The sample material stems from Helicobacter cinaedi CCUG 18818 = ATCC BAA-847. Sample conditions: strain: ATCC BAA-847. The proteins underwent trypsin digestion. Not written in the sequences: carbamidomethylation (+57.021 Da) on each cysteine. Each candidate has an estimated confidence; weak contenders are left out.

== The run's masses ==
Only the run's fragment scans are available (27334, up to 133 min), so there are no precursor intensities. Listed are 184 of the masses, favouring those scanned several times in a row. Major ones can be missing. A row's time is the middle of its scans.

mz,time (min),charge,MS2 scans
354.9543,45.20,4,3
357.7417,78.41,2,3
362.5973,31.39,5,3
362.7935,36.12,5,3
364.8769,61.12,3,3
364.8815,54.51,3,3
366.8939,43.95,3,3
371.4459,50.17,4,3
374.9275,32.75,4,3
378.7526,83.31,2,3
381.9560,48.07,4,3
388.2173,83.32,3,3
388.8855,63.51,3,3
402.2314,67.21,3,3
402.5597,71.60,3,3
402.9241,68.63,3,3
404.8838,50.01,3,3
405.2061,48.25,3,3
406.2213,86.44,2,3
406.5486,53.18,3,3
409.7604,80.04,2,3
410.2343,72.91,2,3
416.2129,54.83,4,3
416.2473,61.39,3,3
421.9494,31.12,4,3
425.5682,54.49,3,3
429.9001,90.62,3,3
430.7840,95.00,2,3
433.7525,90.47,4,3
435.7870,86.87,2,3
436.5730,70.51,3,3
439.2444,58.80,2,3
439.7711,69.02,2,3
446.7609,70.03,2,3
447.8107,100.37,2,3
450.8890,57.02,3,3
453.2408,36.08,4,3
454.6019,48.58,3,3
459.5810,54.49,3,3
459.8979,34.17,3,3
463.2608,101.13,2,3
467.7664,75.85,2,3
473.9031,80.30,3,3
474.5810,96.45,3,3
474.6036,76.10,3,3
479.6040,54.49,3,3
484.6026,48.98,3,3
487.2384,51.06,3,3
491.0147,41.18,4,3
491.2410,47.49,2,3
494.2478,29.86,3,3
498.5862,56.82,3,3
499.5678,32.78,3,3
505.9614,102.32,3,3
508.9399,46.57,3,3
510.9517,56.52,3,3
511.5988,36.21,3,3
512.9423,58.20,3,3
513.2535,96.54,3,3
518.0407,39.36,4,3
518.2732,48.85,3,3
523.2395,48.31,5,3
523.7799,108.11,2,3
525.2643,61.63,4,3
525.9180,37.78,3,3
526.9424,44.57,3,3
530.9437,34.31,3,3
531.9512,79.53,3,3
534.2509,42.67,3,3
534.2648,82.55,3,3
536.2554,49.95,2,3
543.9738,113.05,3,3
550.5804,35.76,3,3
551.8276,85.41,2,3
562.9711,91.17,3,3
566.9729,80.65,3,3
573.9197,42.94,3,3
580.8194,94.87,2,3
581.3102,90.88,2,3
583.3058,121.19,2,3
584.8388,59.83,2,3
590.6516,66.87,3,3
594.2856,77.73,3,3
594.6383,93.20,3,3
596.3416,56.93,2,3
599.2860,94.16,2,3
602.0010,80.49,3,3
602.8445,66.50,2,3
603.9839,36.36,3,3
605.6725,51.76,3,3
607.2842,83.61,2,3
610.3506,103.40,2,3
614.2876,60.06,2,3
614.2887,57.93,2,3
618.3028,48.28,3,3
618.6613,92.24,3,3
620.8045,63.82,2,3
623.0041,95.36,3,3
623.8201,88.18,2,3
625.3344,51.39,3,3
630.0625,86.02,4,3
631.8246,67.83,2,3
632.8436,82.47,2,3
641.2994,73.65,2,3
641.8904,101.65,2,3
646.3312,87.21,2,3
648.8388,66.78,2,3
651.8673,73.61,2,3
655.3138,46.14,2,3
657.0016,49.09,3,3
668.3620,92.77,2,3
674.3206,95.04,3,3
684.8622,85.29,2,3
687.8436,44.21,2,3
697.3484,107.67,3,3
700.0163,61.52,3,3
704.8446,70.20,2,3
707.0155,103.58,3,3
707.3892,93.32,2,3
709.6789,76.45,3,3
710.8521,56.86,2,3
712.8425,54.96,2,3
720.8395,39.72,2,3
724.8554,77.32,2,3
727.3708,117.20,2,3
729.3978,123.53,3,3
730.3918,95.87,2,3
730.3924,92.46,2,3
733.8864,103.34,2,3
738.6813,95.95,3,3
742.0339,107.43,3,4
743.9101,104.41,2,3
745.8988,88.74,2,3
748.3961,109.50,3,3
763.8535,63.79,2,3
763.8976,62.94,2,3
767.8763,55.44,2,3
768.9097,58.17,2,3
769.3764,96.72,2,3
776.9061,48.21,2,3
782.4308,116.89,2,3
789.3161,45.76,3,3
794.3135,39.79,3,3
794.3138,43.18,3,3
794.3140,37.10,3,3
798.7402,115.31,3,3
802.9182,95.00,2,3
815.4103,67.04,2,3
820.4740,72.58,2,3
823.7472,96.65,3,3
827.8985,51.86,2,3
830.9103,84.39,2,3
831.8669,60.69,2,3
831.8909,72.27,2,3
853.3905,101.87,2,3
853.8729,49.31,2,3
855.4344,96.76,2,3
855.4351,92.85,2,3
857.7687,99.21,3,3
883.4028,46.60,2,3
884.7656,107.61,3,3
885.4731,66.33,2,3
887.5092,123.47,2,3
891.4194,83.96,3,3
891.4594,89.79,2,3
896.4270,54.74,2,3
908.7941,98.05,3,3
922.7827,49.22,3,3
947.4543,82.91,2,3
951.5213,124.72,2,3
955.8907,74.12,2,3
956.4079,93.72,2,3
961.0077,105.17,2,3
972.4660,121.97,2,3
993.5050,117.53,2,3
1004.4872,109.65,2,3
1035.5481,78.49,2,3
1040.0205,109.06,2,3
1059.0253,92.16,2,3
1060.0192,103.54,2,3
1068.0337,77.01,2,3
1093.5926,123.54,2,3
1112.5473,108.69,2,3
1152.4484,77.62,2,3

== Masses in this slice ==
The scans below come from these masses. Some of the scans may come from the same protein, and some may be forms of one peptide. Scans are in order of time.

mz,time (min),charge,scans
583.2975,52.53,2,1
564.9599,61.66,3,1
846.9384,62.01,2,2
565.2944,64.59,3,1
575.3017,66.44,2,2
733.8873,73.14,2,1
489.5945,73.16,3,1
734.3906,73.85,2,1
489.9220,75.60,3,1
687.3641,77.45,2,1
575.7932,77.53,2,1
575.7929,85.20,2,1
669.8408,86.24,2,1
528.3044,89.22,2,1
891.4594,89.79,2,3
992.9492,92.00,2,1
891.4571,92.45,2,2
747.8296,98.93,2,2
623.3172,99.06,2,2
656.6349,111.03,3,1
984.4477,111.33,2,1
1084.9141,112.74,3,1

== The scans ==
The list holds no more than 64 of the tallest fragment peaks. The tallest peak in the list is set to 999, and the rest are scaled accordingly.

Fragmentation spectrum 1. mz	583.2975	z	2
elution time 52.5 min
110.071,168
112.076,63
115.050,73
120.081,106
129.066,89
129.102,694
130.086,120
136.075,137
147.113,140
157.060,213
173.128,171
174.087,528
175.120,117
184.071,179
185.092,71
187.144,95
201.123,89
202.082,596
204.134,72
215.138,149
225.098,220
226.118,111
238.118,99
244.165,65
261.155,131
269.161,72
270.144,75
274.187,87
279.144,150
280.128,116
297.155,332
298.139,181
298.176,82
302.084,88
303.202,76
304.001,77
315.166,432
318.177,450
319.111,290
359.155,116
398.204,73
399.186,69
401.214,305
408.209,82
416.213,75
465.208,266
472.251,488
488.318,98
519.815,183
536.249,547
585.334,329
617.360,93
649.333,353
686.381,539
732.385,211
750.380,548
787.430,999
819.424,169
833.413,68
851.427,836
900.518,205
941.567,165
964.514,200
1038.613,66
Candidates:
#1 NSLTTLAM[Oxidation]GGGK - near certain
From: Glutamate dehydrogenase (gdhA, A0AAI8MPV1)
Peak labels: 147.113 -> y1, 204.134 -> y2, 261.155 -> y3, 318.177 -> y4, 465.208 -> y5, 536.249 -> y6, 649.333 -> y7, 750.380 -> y8, 851.427 -> y9, 964.514 -> y10, 202.082 -> b2, 315.166 -> b3, 416.213 -> b4, 129.102 -> y1-H2O, 130.086 -> y1-NH3, 401.214 -> y5-CH4SO, 472.251 -> y6-CH4SO, 585.334 -> y7-CH4SO, 686.381 -> y8-CH4SO, 787.430 -> y9-CH4SO, 833.413 -> y9-H2O, 900.518 -> y10-CH4SO, 184.071 -> b2-H2O, 297.155 -> b3-H2O, 298.139 -> b3-NH3, 398.204 -> b4-H2O, 399.186 -> b4-NH3, 174.087 -> a2, 115.050 -> internal-GG, 173.128 -> internal-SL-CO, 187.144 -> internal-LT-CO, 201.123 -> internal-SL, 215.138 -> internal-LT

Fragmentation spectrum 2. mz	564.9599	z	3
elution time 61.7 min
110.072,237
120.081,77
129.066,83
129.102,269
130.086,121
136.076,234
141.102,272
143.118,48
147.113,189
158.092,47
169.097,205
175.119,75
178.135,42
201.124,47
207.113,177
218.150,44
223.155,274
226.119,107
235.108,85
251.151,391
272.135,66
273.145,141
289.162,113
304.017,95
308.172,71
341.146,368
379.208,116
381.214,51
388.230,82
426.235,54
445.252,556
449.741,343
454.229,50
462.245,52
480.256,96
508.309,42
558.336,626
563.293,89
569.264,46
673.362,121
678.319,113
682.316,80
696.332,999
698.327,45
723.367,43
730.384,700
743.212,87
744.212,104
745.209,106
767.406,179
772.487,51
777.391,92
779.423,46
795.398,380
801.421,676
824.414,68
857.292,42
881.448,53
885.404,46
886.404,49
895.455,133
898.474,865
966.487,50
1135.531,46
Candidates:
#1 HIGATTDVPAGDIGVGGR - near certain
From: Glutamate dehydrogenase (gdhA, A0AAI8MPV1)
Peak labels: 175.119 -> y1, 289.162 -> y3, 388.230 -> y4, 445.252 -> y5, 558.336 -> y6, 673.362 -> y7, 730.384 -> y8, 801.421 -> y9, 898.474 -> y10, 449.741 -> y10^2+, 251.151 -> b2, 308.172 -> b3, 379.208 -> b4, 480.256 -> b5, 696.332 -> b7, 795.398 -> b8, 1135.531 -> b12, 158.092 -> y1-NH3, 272.135 -> y3-NH3, 881.448 -> y10-NH3, 462.245 -> b5-H2O, 563.293 -> b6-H2O, 678.319 -> b7-H2O, 777.391 -> b8-H2O, 223.155 -> a2, 767.406 -> a8, 129.066 -> internal-GA, 141.102 -> internal-PA-CO, 169.097 -> internal-PA, 226.119 -> internal-PAG, 341.146 -> internal-PAGD, 454.229 -> internal-PAGDI, 110.072 -> immonium H

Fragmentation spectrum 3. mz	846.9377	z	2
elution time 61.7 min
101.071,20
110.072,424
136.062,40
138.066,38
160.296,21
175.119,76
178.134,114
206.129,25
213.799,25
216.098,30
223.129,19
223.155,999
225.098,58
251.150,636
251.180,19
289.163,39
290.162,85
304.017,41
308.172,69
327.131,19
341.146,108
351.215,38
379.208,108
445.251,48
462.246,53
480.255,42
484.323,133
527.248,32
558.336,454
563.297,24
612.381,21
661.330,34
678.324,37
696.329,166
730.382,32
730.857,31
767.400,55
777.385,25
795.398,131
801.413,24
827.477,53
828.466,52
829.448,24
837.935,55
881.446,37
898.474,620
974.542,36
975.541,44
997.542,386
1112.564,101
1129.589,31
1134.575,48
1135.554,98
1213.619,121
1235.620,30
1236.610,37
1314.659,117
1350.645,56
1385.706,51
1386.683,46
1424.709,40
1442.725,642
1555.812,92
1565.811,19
Same neutral mass as scan 2, in a different charge state and at about the same time. Shared peaks include that scan's b12, y1, y3, y5, y6, y8, y9 and y10.
Candidates:
#1 HIGATTDVPAGDIGVGGR - near certain
From: Glutamate dehydrogenase (gdhA, A0AAI8MPV1)
Peak labels: 175.119 -> y1, 289.163 -> y3, 445.251 -> y5, 558.336 -> y6, 730.382 -> y8, 801.413 -> y9, 898.474 -> y10, 997.542 -> y11, 1112.564 -> y12, 1213.619 -> y13, 1314.659 -> y14, 1385.706 -> y15, 1442.725 -> y16, 1555.812 -> y17, 251.150 -> b2, 308.172 -> b3, 379.208 -> b4, 480.255 -> b5, 696.329 -> b7, 795.398 -> b8, 1135.554 -> b12, 881.446 -> y10-NH3, 1424.709 -> y16-H2O, 290.162 -> b3-H2O, 462.246 -> b5-H2O, 563.297 -> b6-H2O, 678.324 -> b7-H2O, 777.385 -> b8-H2O, 1386.683 -> b15-H2O, 223.155 -> a2, 351.215 -> a4, 767.400 -> a8, 837.935 -> prec-H2O^2+, 341.146 -> internal-PAGD, 110.072 -> immonium H

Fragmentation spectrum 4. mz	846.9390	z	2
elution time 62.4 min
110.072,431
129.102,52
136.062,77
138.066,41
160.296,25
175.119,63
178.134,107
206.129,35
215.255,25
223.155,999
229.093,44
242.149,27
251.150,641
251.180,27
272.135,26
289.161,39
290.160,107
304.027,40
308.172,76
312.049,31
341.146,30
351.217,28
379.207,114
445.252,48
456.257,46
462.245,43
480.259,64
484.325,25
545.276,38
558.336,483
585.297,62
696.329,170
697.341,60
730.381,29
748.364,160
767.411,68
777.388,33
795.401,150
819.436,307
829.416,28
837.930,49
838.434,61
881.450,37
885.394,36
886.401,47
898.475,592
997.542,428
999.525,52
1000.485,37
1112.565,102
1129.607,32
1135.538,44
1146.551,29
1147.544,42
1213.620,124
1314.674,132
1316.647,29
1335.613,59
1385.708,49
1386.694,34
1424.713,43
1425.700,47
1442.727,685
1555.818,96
Same precursor as scan 3. The peaks in common include scan 3's y10, y11, y12, y13, y14, y15, y16 and y17.
Candidates:
#1 HIGATTDVPAGDIGVGGR - near certain
From: Glutamate dehydrogenase (gdhA, A0AAI8MPV1)
Peak labels: 175.119 -> y1, 289.161 -> y3, 445.252 -> y5, 558.336 -> y6, 730.381 -> y8, 898.475 -> y10, 997.542 -> y11, 1112.565 -> y12, 1213.620 -> y13, 1314.674 -> y14, 1385.708 -> y15, 1442.727 -> y16, 1555.818 -> y17, 251.150 -> b2, 308.172 -> b3, 379.207 -> b4, 480.259 -> b5, 696.329 -> b7, 795.401 -> b8, 1135.538 -> b12, 272.135 -> y3-NH3, 881.450 -> y10-NH3, 1424.713 -> y16-H2O, 1425.700 -> y16-NH3, 290.160 -> b3-H2O, 462.245 -> b5-H2O, 777.388 -> b8-H2O, 1386.694 -> b15-H2O, 223.155 -> a2, 351.217 -> a4, 767.411 -> a8, 837.930 -> prec-H2O^2+, 838.434 -> prec-NH3^2+, 242.149 -> internal-IGA, 341.146 -> internal-PAGD, 110.072 -> immonium H

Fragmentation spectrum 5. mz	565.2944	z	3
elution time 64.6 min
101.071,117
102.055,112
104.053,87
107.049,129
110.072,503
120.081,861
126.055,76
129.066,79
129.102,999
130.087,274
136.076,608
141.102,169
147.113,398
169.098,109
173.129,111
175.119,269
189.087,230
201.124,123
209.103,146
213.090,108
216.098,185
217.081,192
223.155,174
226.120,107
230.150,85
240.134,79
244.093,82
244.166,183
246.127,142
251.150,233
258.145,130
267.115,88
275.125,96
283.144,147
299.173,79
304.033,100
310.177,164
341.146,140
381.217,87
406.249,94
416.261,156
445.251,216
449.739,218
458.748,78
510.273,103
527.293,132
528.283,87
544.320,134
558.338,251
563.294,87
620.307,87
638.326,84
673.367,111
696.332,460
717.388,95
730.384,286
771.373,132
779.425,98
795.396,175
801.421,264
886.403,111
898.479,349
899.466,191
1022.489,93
Candidates:
#1 HIGATTDVPAGDIGVGGR at M+1 - near certain
From: Glutamate dehydrogenase (gdhA, A0AAI8MPV1)
Peak labels: 175.119 -> y1, 445.251 -> y5, 558.338 -> y6, 673.367 -> y7, 730.384 -> y8, 801.421 -> y9, 898.479 -> y10, 449.739 -> y10^2+, 251.150 -> b2, 696.332 -> b7, 795.396 -> b8, 563.294 -> b6-H2O, 223.155 -> a2, 226.120 -> internal-PAG, 244.093 -> internal-AGD, 341.146 -> internal-PAGD, 110.072 -> immonium H

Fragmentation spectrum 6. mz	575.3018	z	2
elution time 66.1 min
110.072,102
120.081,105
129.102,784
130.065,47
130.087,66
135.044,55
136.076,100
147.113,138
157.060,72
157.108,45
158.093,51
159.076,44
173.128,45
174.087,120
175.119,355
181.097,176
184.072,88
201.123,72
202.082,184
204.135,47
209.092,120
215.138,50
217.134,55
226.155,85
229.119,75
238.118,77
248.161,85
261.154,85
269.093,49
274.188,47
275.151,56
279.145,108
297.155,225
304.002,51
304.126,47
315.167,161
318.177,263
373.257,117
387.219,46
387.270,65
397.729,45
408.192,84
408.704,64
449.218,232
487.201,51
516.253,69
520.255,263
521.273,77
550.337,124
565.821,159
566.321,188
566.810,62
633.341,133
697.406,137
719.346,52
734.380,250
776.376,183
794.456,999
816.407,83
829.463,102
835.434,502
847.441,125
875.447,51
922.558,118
Compared with scan 1, this peptide measures about 15.99 Da lighter. Shared peaks include that scan's b2, b3, y1, y2, y3 and y4. Moved by the same mass: scan 1's y5 to 449.218, y6 to 520.255, y7 to 633.341, y9 to 835.434.
Candidates:
#1 NSLTTLAMGGGK - near certain
From: Glutamate dehydrogenase (gdhA, A0AAI8MPV1)
Peak labels: 147.113 -> y1, 204.135 -> y2, 261.154 -> y3, 318.177 -> y4, 449.218 -> y5, 520.255 -> y6, 633.341 -> y7, 835.434 -> y9, 202.082 -> b2, 315.167 -> b3, 129.102 -> y1-H2O, 130.087 -> y1-NH3, 184.072 -> b2-H2O, 297.155 -> b3-H2O, 174.087 -> a2

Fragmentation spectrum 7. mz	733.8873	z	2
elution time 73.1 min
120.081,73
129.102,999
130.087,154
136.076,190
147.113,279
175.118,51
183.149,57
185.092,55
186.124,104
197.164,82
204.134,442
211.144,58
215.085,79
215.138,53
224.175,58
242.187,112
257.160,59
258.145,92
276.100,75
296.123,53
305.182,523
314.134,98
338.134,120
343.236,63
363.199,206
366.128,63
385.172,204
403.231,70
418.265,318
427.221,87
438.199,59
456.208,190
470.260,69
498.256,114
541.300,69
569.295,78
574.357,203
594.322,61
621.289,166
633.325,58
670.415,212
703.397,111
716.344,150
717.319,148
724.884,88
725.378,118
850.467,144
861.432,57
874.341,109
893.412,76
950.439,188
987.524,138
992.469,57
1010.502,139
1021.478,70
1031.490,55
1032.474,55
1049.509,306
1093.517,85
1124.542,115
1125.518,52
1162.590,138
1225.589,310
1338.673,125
Candidates:
#1 KLTNCFEGVLTGK - near certain
From: Glutamate dehydrogenase (gdhA, A0AAI8MPV1)
Peak labels: 147.113 -> y1, 204.134 -> y2, 305.182 -> y3, 418.265 -> y4, 574.357 -> y6, 703.397 -> y7, 850.467 -> y8, 1010.502 -> y9, 1124.542 -> y10, 1225.589 -> y11, 1338.673 -> y12, 242.187 -> b2, 343.236 -> b3, 893.412 -> b7, 950.439 -> b8, 1049.509 -> b9, 1162.590 -> b10, 129.102 -> y1-H2O, 130.087 -> y1-NH3, 186.124 -> y2-H2O, 224.175 -> b2-H2O, 1031.490 -> b9-H2O, 1032.474 -> b9-NH3, 724.884 -> prec-H2O^2+, 725.378 -> prec-NH3^2+, 215.138 -> internal-LT, 120.081 -> immonium F

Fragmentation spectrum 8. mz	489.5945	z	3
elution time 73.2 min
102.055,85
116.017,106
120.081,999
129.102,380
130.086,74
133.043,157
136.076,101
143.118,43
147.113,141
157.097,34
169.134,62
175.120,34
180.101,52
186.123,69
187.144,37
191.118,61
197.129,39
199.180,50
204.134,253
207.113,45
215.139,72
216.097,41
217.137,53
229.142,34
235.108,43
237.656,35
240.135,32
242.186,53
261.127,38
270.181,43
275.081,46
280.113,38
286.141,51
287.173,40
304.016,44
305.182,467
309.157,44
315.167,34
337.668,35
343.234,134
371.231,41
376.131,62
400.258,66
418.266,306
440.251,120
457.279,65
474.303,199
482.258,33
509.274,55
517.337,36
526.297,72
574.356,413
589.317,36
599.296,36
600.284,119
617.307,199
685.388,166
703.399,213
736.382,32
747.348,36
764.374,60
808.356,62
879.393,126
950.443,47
Same neutral mass as scan 7, in a different charge state and at about the same time. Recurring here: that scan's b3, b8, y1, y2, y3, y4, y6 and y7.
Candidates:
#1 KLTNCFEGVLTGK - near certain
From: Glutamate dehydrogenase (gdhA, A0AAI8MPV1)
Peak labels: 147.113 -> y1, 204.134 -> y2, 305.182 -> y3, 418.266 -> y4, 517.337 -> y5, 574.356 -> y6, 703.399 -> y7, 242.186 -> b2, 343.234 -> b3, 457.279 -> b4, 229.142 -> b4^2+, 617.307 -> b5, 309.157 -> b5^2+, 764.374 -> b6, 950.443 -> b8, 129.102 -> y1-H2O, 130.086 -> y1-NH3, 186.123 -> y2-H2O, 287.173 -> y3-H2O, 400.258 -> y4-H2O, 685.388 -> y7-H2O, 440.251 -> b4-NH3, 599.296 -> b5-H2O, 600.284 -> b5-NH3, 747.348 -> b6-NH3, 736.382 -> a6, 157.097 -> internal-GV, 187.144 -> internal-LT-CO, 197.129 -> internal-LT-H2O, 215.139 -> internal-LT, 216.097 -> internal-TN, 270.181 -> internal-GVL, 275.081 -> internal-NC, 286.141 -> internal-EGV, 371.231 -> internal-GVLT, 376.131 -> internal-TNC, 102.055 -> immonium E, 120.081 -> immonium F, 133.043 -> immonium C(cam)

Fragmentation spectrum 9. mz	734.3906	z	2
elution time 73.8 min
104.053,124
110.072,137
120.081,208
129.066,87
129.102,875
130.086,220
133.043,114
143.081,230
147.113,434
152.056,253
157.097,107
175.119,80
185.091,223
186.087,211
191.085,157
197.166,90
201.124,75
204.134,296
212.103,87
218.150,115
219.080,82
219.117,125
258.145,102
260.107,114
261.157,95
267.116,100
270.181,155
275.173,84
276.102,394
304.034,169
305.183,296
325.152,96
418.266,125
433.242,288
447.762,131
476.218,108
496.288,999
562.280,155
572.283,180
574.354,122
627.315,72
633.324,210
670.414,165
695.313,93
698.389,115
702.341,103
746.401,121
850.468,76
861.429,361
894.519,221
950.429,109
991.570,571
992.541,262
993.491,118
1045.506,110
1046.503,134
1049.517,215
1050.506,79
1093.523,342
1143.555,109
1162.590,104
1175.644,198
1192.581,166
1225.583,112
Candidates:
#1 KLTNCFEGVLTGK at M+1 - near certain
From: Glutamate dehydrogenase (gdhA, A0AAI8MPV1)
Peak labels: 147.113 -> y1, 204.134 -> y2, 305.183 -> y3, 418.266 -> y4, 574.354 -> y6, 850.468 -> y8, 1225.583 -> y11, 950.429 -> b8, 1049.517 -> b9, 1162.590 -> b10, 129.102 -> y1-H2O, 130.086 -> y1-NH3, 120.081 -> immonium F, 133.043 -> immonium C(cam)

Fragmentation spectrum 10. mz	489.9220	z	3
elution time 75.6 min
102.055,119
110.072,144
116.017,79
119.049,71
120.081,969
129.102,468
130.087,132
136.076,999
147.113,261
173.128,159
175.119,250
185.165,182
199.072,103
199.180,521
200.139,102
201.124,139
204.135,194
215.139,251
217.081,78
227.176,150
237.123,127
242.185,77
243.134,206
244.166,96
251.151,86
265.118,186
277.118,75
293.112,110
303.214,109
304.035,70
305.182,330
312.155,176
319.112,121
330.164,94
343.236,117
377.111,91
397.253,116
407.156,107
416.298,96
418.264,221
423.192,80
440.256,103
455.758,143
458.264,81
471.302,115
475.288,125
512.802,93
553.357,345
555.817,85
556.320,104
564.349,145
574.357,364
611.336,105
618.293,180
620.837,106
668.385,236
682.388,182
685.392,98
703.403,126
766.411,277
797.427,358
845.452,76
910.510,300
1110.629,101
Against scan 8, this peptide measures about 0.98 Da heavier. The peaks in common include scan 8's b2, b3, y1, y2, y3, y4, y6 and y7. Shifted by that mass: that scan's b4 to 458.264, b5 to 618.293.
Candidates:
#1 KLTN[Deamidated]CFEGVLTGK - near certain
From: Glutamate dehydrogenase (gdhA, A0AAI8MPV1)
Peak labels: 147.113 -> y1, 204.135 -> y2, 305.182 -> y3, 418.264 -> y4, 574.357 -> y6, 703.403 -> y7, 242.185 -> b2, 343.236 -> b3, 458.264 -> b4, 618.293 -> b5, 129.102 -> y1-H2O, 130.087 -> y1-NH3, 201.124 -> y4-NH3^2+, 685.392 -> y7-H2O, 440.256 -> b4-H2O, 312.155 -> internal-LTN[Deamidated]-H2O, 330.164 -> internal-LTN[Deamidated], 377.111 -> internal-TN[Deamidated]C, 102.055 -> immonium E, 120.081 -> immonium F

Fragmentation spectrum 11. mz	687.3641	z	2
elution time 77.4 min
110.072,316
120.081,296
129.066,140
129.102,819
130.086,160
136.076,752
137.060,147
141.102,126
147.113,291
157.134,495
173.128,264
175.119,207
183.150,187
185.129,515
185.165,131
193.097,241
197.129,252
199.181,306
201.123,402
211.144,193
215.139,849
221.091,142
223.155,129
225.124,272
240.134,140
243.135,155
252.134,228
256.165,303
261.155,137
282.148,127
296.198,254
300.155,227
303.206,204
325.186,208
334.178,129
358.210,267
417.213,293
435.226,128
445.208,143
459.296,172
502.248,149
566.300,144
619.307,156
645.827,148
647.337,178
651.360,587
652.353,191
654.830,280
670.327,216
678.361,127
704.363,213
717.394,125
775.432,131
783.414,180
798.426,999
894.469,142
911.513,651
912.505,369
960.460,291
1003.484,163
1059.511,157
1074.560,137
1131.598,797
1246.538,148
Candidates:
#1 EIGYLFGQYRK - near certain
From: Glutamate dehydrogenase (gdhA, A0AAI8MPV1)
Peak labels: 147.113 -> y1, 651.360 -> y5, 798.426 -> y6, 911.513 -> y7, 1074.560 -> y8, 1131.598 -> y9, 566.300 -> y9^2+, 243.135 -> b2, 300.155 -> b3, 129.102 -> y1-H2O, 130.086 -> y1-NH3, 225.124 -> b2-H2O, 282.148 -> b3-H2O, 445.208 -> b4-H2O, 215.139 -> a2, 678.361 -> prec-H2O^2+, 334.178 -> internal-IGY, 120.081 -> immonium F, 136.076 -> immonium Y

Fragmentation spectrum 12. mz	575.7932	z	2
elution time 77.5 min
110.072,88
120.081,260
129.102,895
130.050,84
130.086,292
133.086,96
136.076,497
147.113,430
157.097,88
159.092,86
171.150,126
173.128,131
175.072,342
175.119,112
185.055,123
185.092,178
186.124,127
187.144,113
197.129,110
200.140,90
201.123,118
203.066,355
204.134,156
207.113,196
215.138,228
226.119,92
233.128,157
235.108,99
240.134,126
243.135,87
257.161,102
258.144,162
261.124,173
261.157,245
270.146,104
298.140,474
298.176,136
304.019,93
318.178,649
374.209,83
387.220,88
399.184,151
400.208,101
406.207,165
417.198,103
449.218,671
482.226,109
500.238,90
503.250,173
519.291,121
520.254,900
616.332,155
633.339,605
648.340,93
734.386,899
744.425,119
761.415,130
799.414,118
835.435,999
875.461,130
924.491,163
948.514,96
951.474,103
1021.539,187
Relative to scan 6, this peptide measures about 0.98 Da heavier. Shared peaks include scan 6's y1, y2, y3, y4, y5, y6, y7 and y9. Moved by the same mass: that scan's b2 to 203.066.
Candidates:
#1 N[Deamidated]SLTTLAMGGGK - near certain
From: Glutamate dehydrogenase (gdhA, A0AAI8MPV1)
Peak labels: 147.113 -> y1, 204.134 -> y2, 261.157 -> y3, 318.178 -> y4, 449.218 -> y5, 520.254 -> y6, 633.339 -> y7, 734.386 -> y8, 835.435 -> y9, 948.514 -> y10, 203.066 -> b2, 417.198 -> b4, 129.102 -> y1-H2O, 130.086 -> y1-NH3, 186.124 -> y2-H2O, 185.055 -> b2-H2O, 298.140 -> b3-H2O, 399.184 -> b4-H2O, 500.238 -> b5-H2O, 175.072 -> a2, 173.128 -> internal-SL-CO, 187.144 -> internal-LT-CO, 197.129 -> internal-LT-H2O, 201.123 -> internal-SL, 215.138 -> internal-LT

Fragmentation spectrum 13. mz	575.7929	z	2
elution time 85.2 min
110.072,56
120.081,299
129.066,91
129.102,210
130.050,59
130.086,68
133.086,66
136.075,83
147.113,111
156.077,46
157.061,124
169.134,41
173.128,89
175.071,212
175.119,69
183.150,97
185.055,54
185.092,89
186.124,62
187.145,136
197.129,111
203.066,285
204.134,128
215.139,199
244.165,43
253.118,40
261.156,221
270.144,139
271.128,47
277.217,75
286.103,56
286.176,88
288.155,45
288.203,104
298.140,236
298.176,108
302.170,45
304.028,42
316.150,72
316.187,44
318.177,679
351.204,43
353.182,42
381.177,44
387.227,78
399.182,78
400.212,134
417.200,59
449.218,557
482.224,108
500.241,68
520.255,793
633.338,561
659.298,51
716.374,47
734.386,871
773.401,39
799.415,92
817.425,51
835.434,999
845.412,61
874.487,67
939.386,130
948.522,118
Same precursor as scan 12, but 8 min later. Recurring here: that scan's y3, y4, y5, y6, y7, y8, y9 and y10.
Candidates:
#1 N[Deamidated]SLTTLAMGGGK - near certain
From: Glutamate dehydrogenase (gdhA, A0AAI8MPV1)
Peak labels: 147.113 -> y1, 204.134 -> y2, 261.156 -> y3, 318.177 -> y4, 449.218 -> y5, 520.255 -> y6, 633.338 -> y7, 734.386 -> y8, 835.434 -> y9, 948.522 -> y10, 203.066 -> b2, 316.150 -> b3, 417.200 -> b4, 129.102 -> y1-H2O, 130.086 -> y1-NH3, 186.124 -> y2-H2O, 716.374 -> y8-H2O, 817.425 -> y9-H2O, 185.055 -> b2-H2O, 298.140 -> b3-H2O, 175.071 -> a2, 288.155 -> a3, 187.145 -> internal-LT-CO, 197.129 -> internal-LT-H2O, 215.139 -> internal-LT, 286.176 -> internal-TLA, 298.176 -> internal-LTT-H2O, 302.170 -> internal-SLT, 316.187 -> internal-LTT, 387.227 -> internal-TTLA

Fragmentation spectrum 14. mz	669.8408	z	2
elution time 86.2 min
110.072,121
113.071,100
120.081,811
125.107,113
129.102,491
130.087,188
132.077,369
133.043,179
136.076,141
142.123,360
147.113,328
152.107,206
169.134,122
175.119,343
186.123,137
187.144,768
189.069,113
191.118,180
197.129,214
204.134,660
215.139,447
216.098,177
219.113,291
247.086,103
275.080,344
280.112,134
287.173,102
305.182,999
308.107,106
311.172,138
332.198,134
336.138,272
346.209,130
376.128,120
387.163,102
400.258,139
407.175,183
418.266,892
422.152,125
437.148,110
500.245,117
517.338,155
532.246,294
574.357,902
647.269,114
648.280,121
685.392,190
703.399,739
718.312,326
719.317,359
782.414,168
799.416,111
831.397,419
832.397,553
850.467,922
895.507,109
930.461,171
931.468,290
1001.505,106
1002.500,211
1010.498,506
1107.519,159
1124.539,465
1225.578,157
Compared with scan 7, this peptide measures about 128.09 Da lighter. Shared peaks include scan 7's y3, y4, y6, y7, y8, y9, y10 and y11. Moved by the same mass: that scan's b3 to 215.139 (b2 here).
Candidates:
#1 LTNCFEGVLTGK - near certain
From: Glutamate dehydrogenase (gdhA, A0AAI8MPV1)
Peak labels: 147.113 -> y1, 204.134 -> y2, 305.182 -> y3, 418.266 -> y4, 517.338 -> y5, 574.357 -> y6, 703.399 -> y7, 850.467 -> y8, 1010.498 -> y9, 1124.539 -> y10, 1225.578 -> y11, 215.139 -> b2, 129.102 -> y1-H2O, 130.087 -> y1-NH3, 186.123 -> y2-H2O, 287.173 -> y3-H2O, 400.258 -> y4-H2O, 685.392 -> y7-H2O, 1107.519 -> y10-NH3, 197.129 -> b2-H2O, 311.172 -> b3-H2O, 187.144 -> a2, 216.098 -> internal-TN, 247.086 -> internal-NC-CO, 275.080 -> internal-NC, 280.112 -> internal-CF-CO, 308.107 -> internal-CF, 376.128 -> internal-TNC, 422.152 -> internal-NCF, 437.148 -> internal-CFE, 120.081 -> immonium F, 133.043 -> immonium C(cam)
Apparently also in the isolation window: GMFAVIADQNDR [z=2] - 175.119 -> y1, 189.069 -> b2, 336.138 -> b3, 407.175 -> b4, 532.246 -> y4, 718.312 -> y6, 831.397 -> y7, 930.461 -> y8, 1001.505 -> y9

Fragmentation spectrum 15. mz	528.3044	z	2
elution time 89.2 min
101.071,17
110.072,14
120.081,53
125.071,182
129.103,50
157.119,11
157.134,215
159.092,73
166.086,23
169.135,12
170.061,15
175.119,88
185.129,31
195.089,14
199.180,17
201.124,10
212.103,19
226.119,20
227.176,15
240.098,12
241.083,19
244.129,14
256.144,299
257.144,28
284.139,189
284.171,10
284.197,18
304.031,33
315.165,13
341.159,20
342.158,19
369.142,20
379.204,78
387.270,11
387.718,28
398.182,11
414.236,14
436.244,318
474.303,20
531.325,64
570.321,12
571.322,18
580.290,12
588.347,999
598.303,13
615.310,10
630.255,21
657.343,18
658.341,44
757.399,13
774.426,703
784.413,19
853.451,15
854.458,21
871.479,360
Candidates:
#1 AIPWGGSLVR - near certain
From: Glutamate dehydrogenase (gdhA, A0AAI8MPV1)
Peak labels: 175.119 -> y1, 387.270 -> y3, 474.303 -> y4, 531.325 -> y5, 588.347 -> y6, 774.426 -> y7, 387.718 -> y7^2+, 871.479 -> y8, 436.244 -> y8^2+, 185.129 -> b2, 571.322 -> y6-NH3, 757.399 -> y7-NH3, 379.204 -> y7-NH3^2+, 854.458 -> y8-NH3, 157.134 -> a2, 201.124 -> internal-SL, 256.144 -> internal-PW-CO, 284.139 -> internal-PW, 315.165 -> internal-GGSL, 341.159 -> internal-PWG, 398.182 -> internal-PWGG, 598.303 -> internal-PWGGSL, 159.092 -> immonium W

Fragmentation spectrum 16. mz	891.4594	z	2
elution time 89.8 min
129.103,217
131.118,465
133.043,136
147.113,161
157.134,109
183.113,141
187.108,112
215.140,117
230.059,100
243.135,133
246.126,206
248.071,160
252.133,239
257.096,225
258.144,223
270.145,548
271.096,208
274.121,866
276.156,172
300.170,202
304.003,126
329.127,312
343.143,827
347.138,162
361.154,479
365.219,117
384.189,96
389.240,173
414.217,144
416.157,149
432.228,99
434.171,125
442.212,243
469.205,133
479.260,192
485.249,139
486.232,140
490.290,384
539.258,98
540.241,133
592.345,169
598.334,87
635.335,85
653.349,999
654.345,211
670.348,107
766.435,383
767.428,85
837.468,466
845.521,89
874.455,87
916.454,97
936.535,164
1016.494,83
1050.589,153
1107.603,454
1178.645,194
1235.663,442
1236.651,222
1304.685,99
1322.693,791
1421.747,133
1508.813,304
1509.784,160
Candidates:
#1 ICSVSGAGNVAIYTIEK - near certain
From: Glutamate dehydrogenase (gdhA, A0AAI8MPV1)
Peak labels: 147.113 -> y1, 276.156 -> y2, 389.240 -> y3, 490.290 -> y4, 653.349 -> y5, 766.435 -> y6, 837.468 -> y7, 936.535 -> y8, 1050.589 -> y9, 1107.603 -> y10, 1178.645 -> y11, 1235.663 -> y12, 1322.693 -> y13, 1421.747 -> y14, 1508.813 -> y15, 274.121 -> b2, 361.154 -> b3, 1016.494 -> b11, 129.103 -> y1-H2O, 258.144 -> y2-H2O, 635.335 -> y5-H2O, 1304.685 -> y13-H2O, 343.143 -> b3-H2O, 442.212 -> b4-H2O, 246.126 -> a2, 187.108 -> internal-SV, 215.140 -> internal-TI, 230.059 -> internal-CS-H2O, 243.135 -> internal-IE, 248.071 -> internal-CS, 329.127 -> internal-CSV-H2O, 347.138 -> internal-CSV, 434.171 -> internal-CSVS, 133.043 -> immonium C(cam)

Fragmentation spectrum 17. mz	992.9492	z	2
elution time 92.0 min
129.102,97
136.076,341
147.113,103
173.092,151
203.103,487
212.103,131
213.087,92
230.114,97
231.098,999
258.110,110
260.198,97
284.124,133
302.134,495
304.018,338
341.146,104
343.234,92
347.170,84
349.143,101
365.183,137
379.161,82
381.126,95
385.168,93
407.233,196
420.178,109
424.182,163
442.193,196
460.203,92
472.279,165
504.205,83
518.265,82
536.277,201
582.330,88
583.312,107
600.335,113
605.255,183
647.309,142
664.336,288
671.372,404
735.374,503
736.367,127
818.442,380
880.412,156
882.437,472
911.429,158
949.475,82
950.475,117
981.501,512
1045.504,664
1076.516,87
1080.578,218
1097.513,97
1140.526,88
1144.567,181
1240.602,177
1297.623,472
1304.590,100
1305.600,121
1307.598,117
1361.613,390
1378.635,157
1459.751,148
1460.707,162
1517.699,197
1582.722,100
Candidates:
#1 TEATGYGCVYFAQEM[Oxidation]LK at M+1 - near certain
From: Glutamate dehydrogenase (gdhA, A0AAI8MPV1)
Peak labels: 147.113 -> y1, 260.198 -> y2, 407.233 -> y3, 536.277 -> y4, 664.336 -> y5, 735.374 -> y6, 882.437 -> y7, 1045.504 -> y8, 1144.567 -> y9, 1304.590 -> y10, 1361.613 -> y11, 231.098 -> b2, 302.134 -> b3, 460.203 -> b5, 129.102 -> y1-H2O, 343.234 -> y3-CH4SO, 472.279 -> y4-CH4SO, 518.265 -> y4-H2O, 600.335 -> y5-CH4SO, 647.309 -> y5-NH3, 671.372 -> y6-CH4SO, 818.442 -> y7-CH4SO, 981.501 -> y8-CH4SO, 1080.578 -> y9-CH4SO, 1240.602 -> y10-CH4SO, 1297.623 -> y11-CH4SO, 1517.699 -> y13-CH4SO, 213.087 -> b2-H2O, 284.124 -> b3-H2O, 385.168 -> b4-H2O, 442.193 -> b5-H2O, 605.255 -> b6-H2O, 203.103 -> a2, 173.092 -> internal-AT, 212.103 -> internal-ATG-H2O, 230.114 -> internal-ATG, 258.110 -> internal-QE, 347.170 -> internal-FAQ, 379.161 -> internal-TGYG, 136.076 -> immonium Y, 1305.600 -> y10 iso1

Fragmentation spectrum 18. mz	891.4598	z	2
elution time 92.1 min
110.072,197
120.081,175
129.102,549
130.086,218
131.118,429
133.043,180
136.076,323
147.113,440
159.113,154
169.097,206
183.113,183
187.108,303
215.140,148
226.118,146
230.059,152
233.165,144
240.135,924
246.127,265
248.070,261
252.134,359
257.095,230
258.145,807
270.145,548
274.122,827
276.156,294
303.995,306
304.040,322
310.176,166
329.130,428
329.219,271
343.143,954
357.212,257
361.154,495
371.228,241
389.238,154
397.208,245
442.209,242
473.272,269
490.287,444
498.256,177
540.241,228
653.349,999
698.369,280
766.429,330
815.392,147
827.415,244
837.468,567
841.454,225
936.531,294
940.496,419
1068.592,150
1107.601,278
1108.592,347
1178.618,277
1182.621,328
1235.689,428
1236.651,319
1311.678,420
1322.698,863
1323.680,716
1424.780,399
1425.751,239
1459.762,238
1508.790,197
Same precursor as scan 16, but 2 min later. The peaks in common include that scan's y5, y6, y7, y8, y10, y11, y13 and y15.
Candidates:
#1 ICSVSGAGNVAIYTIEK - near certain
From: Glutamate dehydrogenase (gdhA, A0AAI8MPV1)
Peak labels: 147.113 -> y1, 276.156 -> y2, 389.238 -> y3, 490.287 -> y4, 653.349 -> y5, 766.429 -> y6, 837.468 -> y7, 936.531 -> y8, 1107.601 -> y10, 1178.618 -> y11, 1322.698 -> y13, 1508.790 -> y15, 274.122 -> b2, 361.154 -> b3, 129.102 -> y1-H2O, 130.086 -> y1-NH3, 258.145 -> y2-H2O, 371.228 -> y3-H2O, 343.143 -> b3-H2O, 442.209 -> b4-H2O, 246.127 -> a2, 215.140 -> internal-TI, 230.059 -> internal-CS-H2O, 248.070 -> internal-CS, 133.043 -> immonium C(cam), 136.076 -> immonium Y
Apparently also in the isolation window: VSAVLENKLESLTSYK [z=2] - 187.108 -> b2, 310.176 -> y2, 357.212 -> b4, 397.208 -> y3, 498.256 -> y4, 698.369 -> y6, 827.415 -> y7, 940.496 -> y8, 1068.592 -> y9, 1311.678 -> y11

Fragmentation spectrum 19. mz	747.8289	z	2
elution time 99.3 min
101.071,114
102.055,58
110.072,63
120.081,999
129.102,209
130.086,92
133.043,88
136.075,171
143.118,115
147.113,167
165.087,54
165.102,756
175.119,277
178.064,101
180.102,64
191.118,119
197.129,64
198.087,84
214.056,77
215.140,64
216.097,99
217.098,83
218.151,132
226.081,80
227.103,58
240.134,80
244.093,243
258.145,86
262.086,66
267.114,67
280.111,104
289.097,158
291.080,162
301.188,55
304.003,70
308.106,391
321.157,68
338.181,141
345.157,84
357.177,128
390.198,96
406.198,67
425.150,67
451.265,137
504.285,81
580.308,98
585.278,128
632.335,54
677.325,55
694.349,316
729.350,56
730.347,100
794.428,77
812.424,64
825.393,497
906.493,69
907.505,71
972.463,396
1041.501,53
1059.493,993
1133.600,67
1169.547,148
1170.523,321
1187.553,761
Candidates:
#1 FCQSFMNELYR - near certain
From: Glutamate dehydrogenase (gdhA, A0AAI8MPV1)
Peak labels: 175.119 -> y1, 338.181 -> y2, 451.265 -> y3, 580.308 -> y4, 694.349 -> y5, 825.393 -> y6, 972.463 -> y7, 1059.493 -> y8, 1187.553 -> y9, 308.106 -> b2, 321.157 -> y2-NH3, 677.325 -> y5-NH3, 1169.547 -> y9-H2O, 1170.523 -> y9-NH3, 585.278 -> y9-H2O^2+, 280.111 -> a2, 198.087 -> internal-QS-H2O, 216.097 -> internal-QS, 226.081 -> internal-NE-H2O, 244.093 -> internal-NE, 289.097 -> internal-CQ, 357.177 -> internal-NEL, 406.198 -> internal-ELY, 101.071 -> immonium Q, 102.055 -> immonium E, 120.081 -> immonium F, 133.043 -> immonium C(cam), 136.075 -> immonium Y

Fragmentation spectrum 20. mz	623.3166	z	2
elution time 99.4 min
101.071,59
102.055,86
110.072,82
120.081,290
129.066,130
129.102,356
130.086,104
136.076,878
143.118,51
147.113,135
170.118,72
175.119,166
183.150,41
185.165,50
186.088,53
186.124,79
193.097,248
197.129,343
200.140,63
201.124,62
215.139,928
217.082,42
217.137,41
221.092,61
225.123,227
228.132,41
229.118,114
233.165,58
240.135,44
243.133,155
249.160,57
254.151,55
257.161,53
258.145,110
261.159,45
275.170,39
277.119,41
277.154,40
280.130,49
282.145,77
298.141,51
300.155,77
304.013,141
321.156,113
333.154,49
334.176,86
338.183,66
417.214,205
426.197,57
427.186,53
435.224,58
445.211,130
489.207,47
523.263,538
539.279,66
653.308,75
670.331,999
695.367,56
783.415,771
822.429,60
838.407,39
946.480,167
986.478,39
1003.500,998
Relative to scan 11, this peptide measures about 128.10 Da lighter. Recurring here: scan 11's b2 and b3. Moved by the same mass: scan 11's y5 to 523.263 (y4 here), y6 to 670.331 (y5 here), y7 to 783.415 (y6 here), y8 to 946.480 (y7 here), y9 to 1003.500 (y8 here).
Candidates:
#1 EIGYLFGQYR - near certain
From: Glutamate dehydrogenase (gdhA, A0AAI8MPV1)
Peak labels: 175.119 -> y1, 338.183 -> y2, 523.263 -> y4, 670.331 -> y5, 783.415 -> y6, 946.480 -> y7, 1003.500 -> y8, 243.133 -> b2, 300.155 -> b3, 321.156 -> y2-NH3, 653.308 -> y5-NH3, 986.478 -> y8-NH3, 225.123 -> b2-H2O, 282.145 -> b3-H2O, 445.211 -> b4-H2O, 102.055 -> a1, 215.139 -> a2, 186.088 -> internal-GQ, 193.097 -> internal-GY-CO, 221.092 -> internal-GY, 233.165 -> internal-LF-CO, 249.160 -> internal-YL-CO, 261.159 -> internal-LF, 277.154 -> internal-YL, 333.154 -> internal-FGQ, 334.176 -> internal-IGY, 101.071 -> immonium Q, 120.081 -> immonium F, 136.076 -> immonium Y

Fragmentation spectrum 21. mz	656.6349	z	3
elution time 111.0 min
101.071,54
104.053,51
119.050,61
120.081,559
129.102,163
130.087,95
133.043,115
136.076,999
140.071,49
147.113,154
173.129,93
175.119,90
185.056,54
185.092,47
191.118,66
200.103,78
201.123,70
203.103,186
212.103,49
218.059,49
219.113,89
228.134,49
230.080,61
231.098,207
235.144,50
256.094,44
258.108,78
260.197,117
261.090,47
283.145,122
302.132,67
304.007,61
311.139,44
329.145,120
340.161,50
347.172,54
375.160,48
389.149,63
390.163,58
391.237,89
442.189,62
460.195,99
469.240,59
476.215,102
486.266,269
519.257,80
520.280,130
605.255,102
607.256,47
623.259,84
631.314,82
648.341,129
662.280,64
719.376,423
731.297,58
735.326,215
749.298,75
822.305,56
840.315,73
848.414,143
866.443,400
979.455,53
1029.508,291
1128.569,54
Candidates:
#1 TEATGYGCVYFAQEMLK - near certain
From: Glutamate dehydrogenase (gdhA, A0AAI8MPV1)
Peak labels: 147.113 -> y1, 260.197 -> y2, 391.237 -> y3, 520.280 -> y4, 648.341 -> y5, 719.376 -> y6, 866.443 -> y7, 1029.508 -> y8, 1128.569 -> y9, 231.098 -> b2, 302.132 -> b3, 840.315 -> b8, 129.102 -> y1-H2O, 130.087 -> y1-NH3, 631.314 -> y5-NH3, 442.189 -> b5-H2O, 605.255 -> b6-H2O, 662.280 -> b7-H2O, 822.305 -> b8-H2O, 203.103 -> a2, 191.118 -> internal-FA-CO, 200.103 -> internal-AQ, 218.059 -> internal-GC, 219.113 -> internal-FA, 258.108 -> internal-QE, 261.090 -> internal-EM, 283.145 -> internal-YF-CO, 311.139 -> internal-YF, 329.145 -> internal-AQE, 347.172 -> internal-FAQ, 389.149 -> internal-QEM, 476.215 -> internal-FAQE, 101.071 -> immonium Q, 104.053 -> immonium M, 120.081 -> immonium F, 133.043 -> immonium C(cam), 136.076 -> immonium Y

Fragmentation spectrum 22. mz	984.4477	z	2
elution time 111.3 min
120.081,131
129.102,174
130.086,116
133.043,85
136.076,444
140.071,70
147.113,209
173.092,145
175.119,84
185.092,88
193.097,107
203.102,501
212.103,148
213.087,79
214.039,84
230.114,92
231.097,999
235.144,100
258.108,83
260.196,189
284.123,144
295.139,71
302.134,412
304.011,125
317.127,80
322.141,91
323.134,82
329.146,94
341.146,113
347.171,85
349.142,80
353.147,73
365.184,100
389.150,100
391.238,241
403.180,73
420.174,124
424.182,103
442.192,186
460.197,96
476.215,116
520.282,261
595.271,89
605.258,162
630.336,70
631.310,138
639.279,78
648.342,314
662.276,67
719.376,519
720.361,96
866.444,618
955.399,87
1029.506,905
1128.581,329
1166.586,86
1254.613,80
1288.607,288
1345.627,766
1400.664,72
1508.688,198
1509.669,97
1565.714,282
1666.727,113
The same neutral mass as scan 21, in a different charge state and at about the same time. The peaks in common include scan 21's y2, y3, y4, y5, y6, y7, y8 and y9.
Candidates:
#1 TEATGYGCVYFAQEMLK - near certain
From: Glutamate dehydrogenase (gdhA, A0AAI8MPV1)
Peak labels: 147.113 -> y1, 260.196 -> y2, 391.238 -> y3, 520.282 -> y4, 648.342 -> y5, 719.376 -> y6, 866.444 -> y7, 1029.506 -> y8, 1128.581 -> y9, 1288.607 -> y10, 1345.627 -> y11, 1508.688 -> y12, 1565.714 -> y13, 231.097 -> b2, 302.134 -> b3, 403.180 -> b4, 129.102 -> y1-H2O, 130.086 -> y1-NH3, 631.310 -> y5-NH3, 213.087 -> b2-H2O, 284.123 -> b3-H2O, 442.192 -> b5-H2O, 605.258 -> b6-H2O, 662.276 -> b7-H2O, 203.102 -> a2, 173.092 -> internal-AT, 212.103 -> internal-ATG-H2O, 230.114 -> internal-ATG, 258.108 -> internal-QE, 317.127 -> internal-GCV, 322.141 -> internal-TGY, 329.146 -> internal-AQE, 347.171 -> internal-FAQ, 389.150 -> internal-QEM, 476.215 -> internal-FAQE, 120.081 -> immonium F, 133.043 -> immonium C(cam), 136.076 -> immonium Y

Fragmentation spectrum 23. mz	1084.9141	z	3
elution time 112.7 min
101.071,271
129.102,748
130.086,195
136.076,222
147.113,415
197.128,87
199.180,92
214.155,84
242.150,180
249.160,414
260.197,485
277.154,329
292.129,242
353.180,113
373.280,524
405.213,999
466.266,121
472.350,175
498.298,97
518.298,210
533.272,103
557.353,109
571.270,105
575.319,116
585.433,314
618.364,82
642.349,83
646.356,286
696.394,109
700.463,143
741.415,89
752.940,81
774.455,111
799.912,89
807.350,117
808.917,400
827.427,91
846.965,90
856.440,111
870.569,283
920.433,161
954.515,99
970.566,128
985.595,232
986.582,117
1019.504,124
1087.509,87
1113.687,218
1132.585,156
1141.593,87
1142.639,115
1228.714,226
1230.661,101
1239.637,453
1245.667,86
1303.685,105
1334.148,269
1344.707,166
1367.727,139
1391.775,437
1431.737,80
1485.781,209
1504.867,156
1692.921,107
Candidates:
#1 LYQLGAKPVTASDSQGMIYDKDGIDLVLLK at M+1 - near certain
From: Glutamate dehydrogenase (gdhA, A0AAI8MPV1)
Peak labels: 147.113 -> y1, 260.197 -> y2, 373.280 -> y3, 472.350 -> y4, 585.433 -> y5, 700.463 -> y6, 870.569 -> y8, 985.595 -> y9, 1113.687 -> y10, 557.353 -> y10^2+, 1228.714 -> y11, 1391.775 -> y12, 696.394 -> y12^2+, 1504.867 -> y13, 752.940 -> y13^2+, 1692.921 -> y15, 846.965 -> y15^2+, 954.515 -> y17^2+, 1141.593 -> y21^2+, 1239.637 -> y23^2+, 1303.685 -> y24^2+, 1367.727 -> y26^2+, 277.154 -> b2, 405.213 -> b3, 518.298 -> b4, 575.319 -> b5, 646.356 -> b6, 774.455 -> b7, 970.566 -> b9, 1142.639 -> b11, 1344.707 -> b13, 1431.737 -> b14, 808.917 -> b16^2+, 1334.148 -> b25^2+, 129.102 -> y1-H2O, 130.086 -> y1-NH3, 1132.585 -> y21-H2O^2+, 799.912 -> b16-H2O^2+, 249.160 -> a2, 618.364 -> a6, 197.128 -> internal-PV, 214.155 -> internal-QL-CO, 242.150 -> internal-QL, 292.129 -> internal-YQ, 571.270 -> internal-PVTASD, 101.071 -> immonium Q, 136.076 -> immonium Y

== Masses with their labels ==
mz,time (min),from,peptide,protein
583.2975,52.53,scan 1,NSLTTLAM[Oxidation]GGGK,gdhA
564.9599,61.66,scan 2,HIGATTDVPAGDIGVGGR,gdhA
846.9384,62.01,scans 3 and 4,HIGATTDVPAGDIGVGGR,gdhA
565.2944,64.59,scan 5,HIGATTDVPAGDIGVGGR at M+1,gdhA
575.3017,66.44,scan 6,NSLTTLAMGGGK,gdhA
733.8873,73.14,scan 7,KLTNCFEGVLTGK,gdhA
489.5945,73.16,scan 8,KLTNCFEGVLTGK,gdhA
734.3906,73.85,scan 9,KLTNCFEGVLTGK at M+1,gdhA
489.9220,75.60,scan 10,KLTN[Deamidated]CFEGVLTGK,gdhA
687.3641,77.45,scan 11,EIGYLFGQYRK,gdhA
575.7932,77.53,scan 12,N[Deamidated]SLTTLAMGGGK,gdhA
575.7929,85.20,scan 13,N[Deamidated]SLTTLAMGGGK,gdhA
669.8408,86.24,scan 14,LTNCFEGVLTGK,gdhA
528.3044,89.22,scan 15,AIPWGGSLVR,gdhA
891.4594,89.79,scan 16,ICSVSGAGNVAIYTIEK,gdhA
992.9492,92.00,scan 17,TEATGYGCVYFAQEM[Oxidation]LK at M+1,gdhA
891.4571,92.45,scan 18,ICSVSGAGNVAIYTIEK,gdhA
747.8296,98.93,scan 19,FCQSFMNELYR,gdhA
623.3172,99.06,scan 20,EIGYLFGQYR,gdhA
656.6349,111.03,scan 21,TEATGYGCVYFAQEMLK,gdhA
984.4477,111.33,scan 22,TEATGYGCVYFAQEMLK,gdhA
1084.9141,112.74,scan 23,LYQLGAKPVTASDSQGMIYDKDGIDLVLLK at M+1,gdhA

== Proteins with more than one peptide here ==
- Scans 1, 2, 3, 4, 5, 6, 7, 8, 9, 10, 11, 12, 13, 14, 15, 16, 17, 18, 19, 20, 21, 22 and 23: 11 peptides of Glutamate dehydrogenase (gdhA, A0AAI8MPV1). These scans cover residues 114-125, 143-221 and 231-277 of its 450 residues.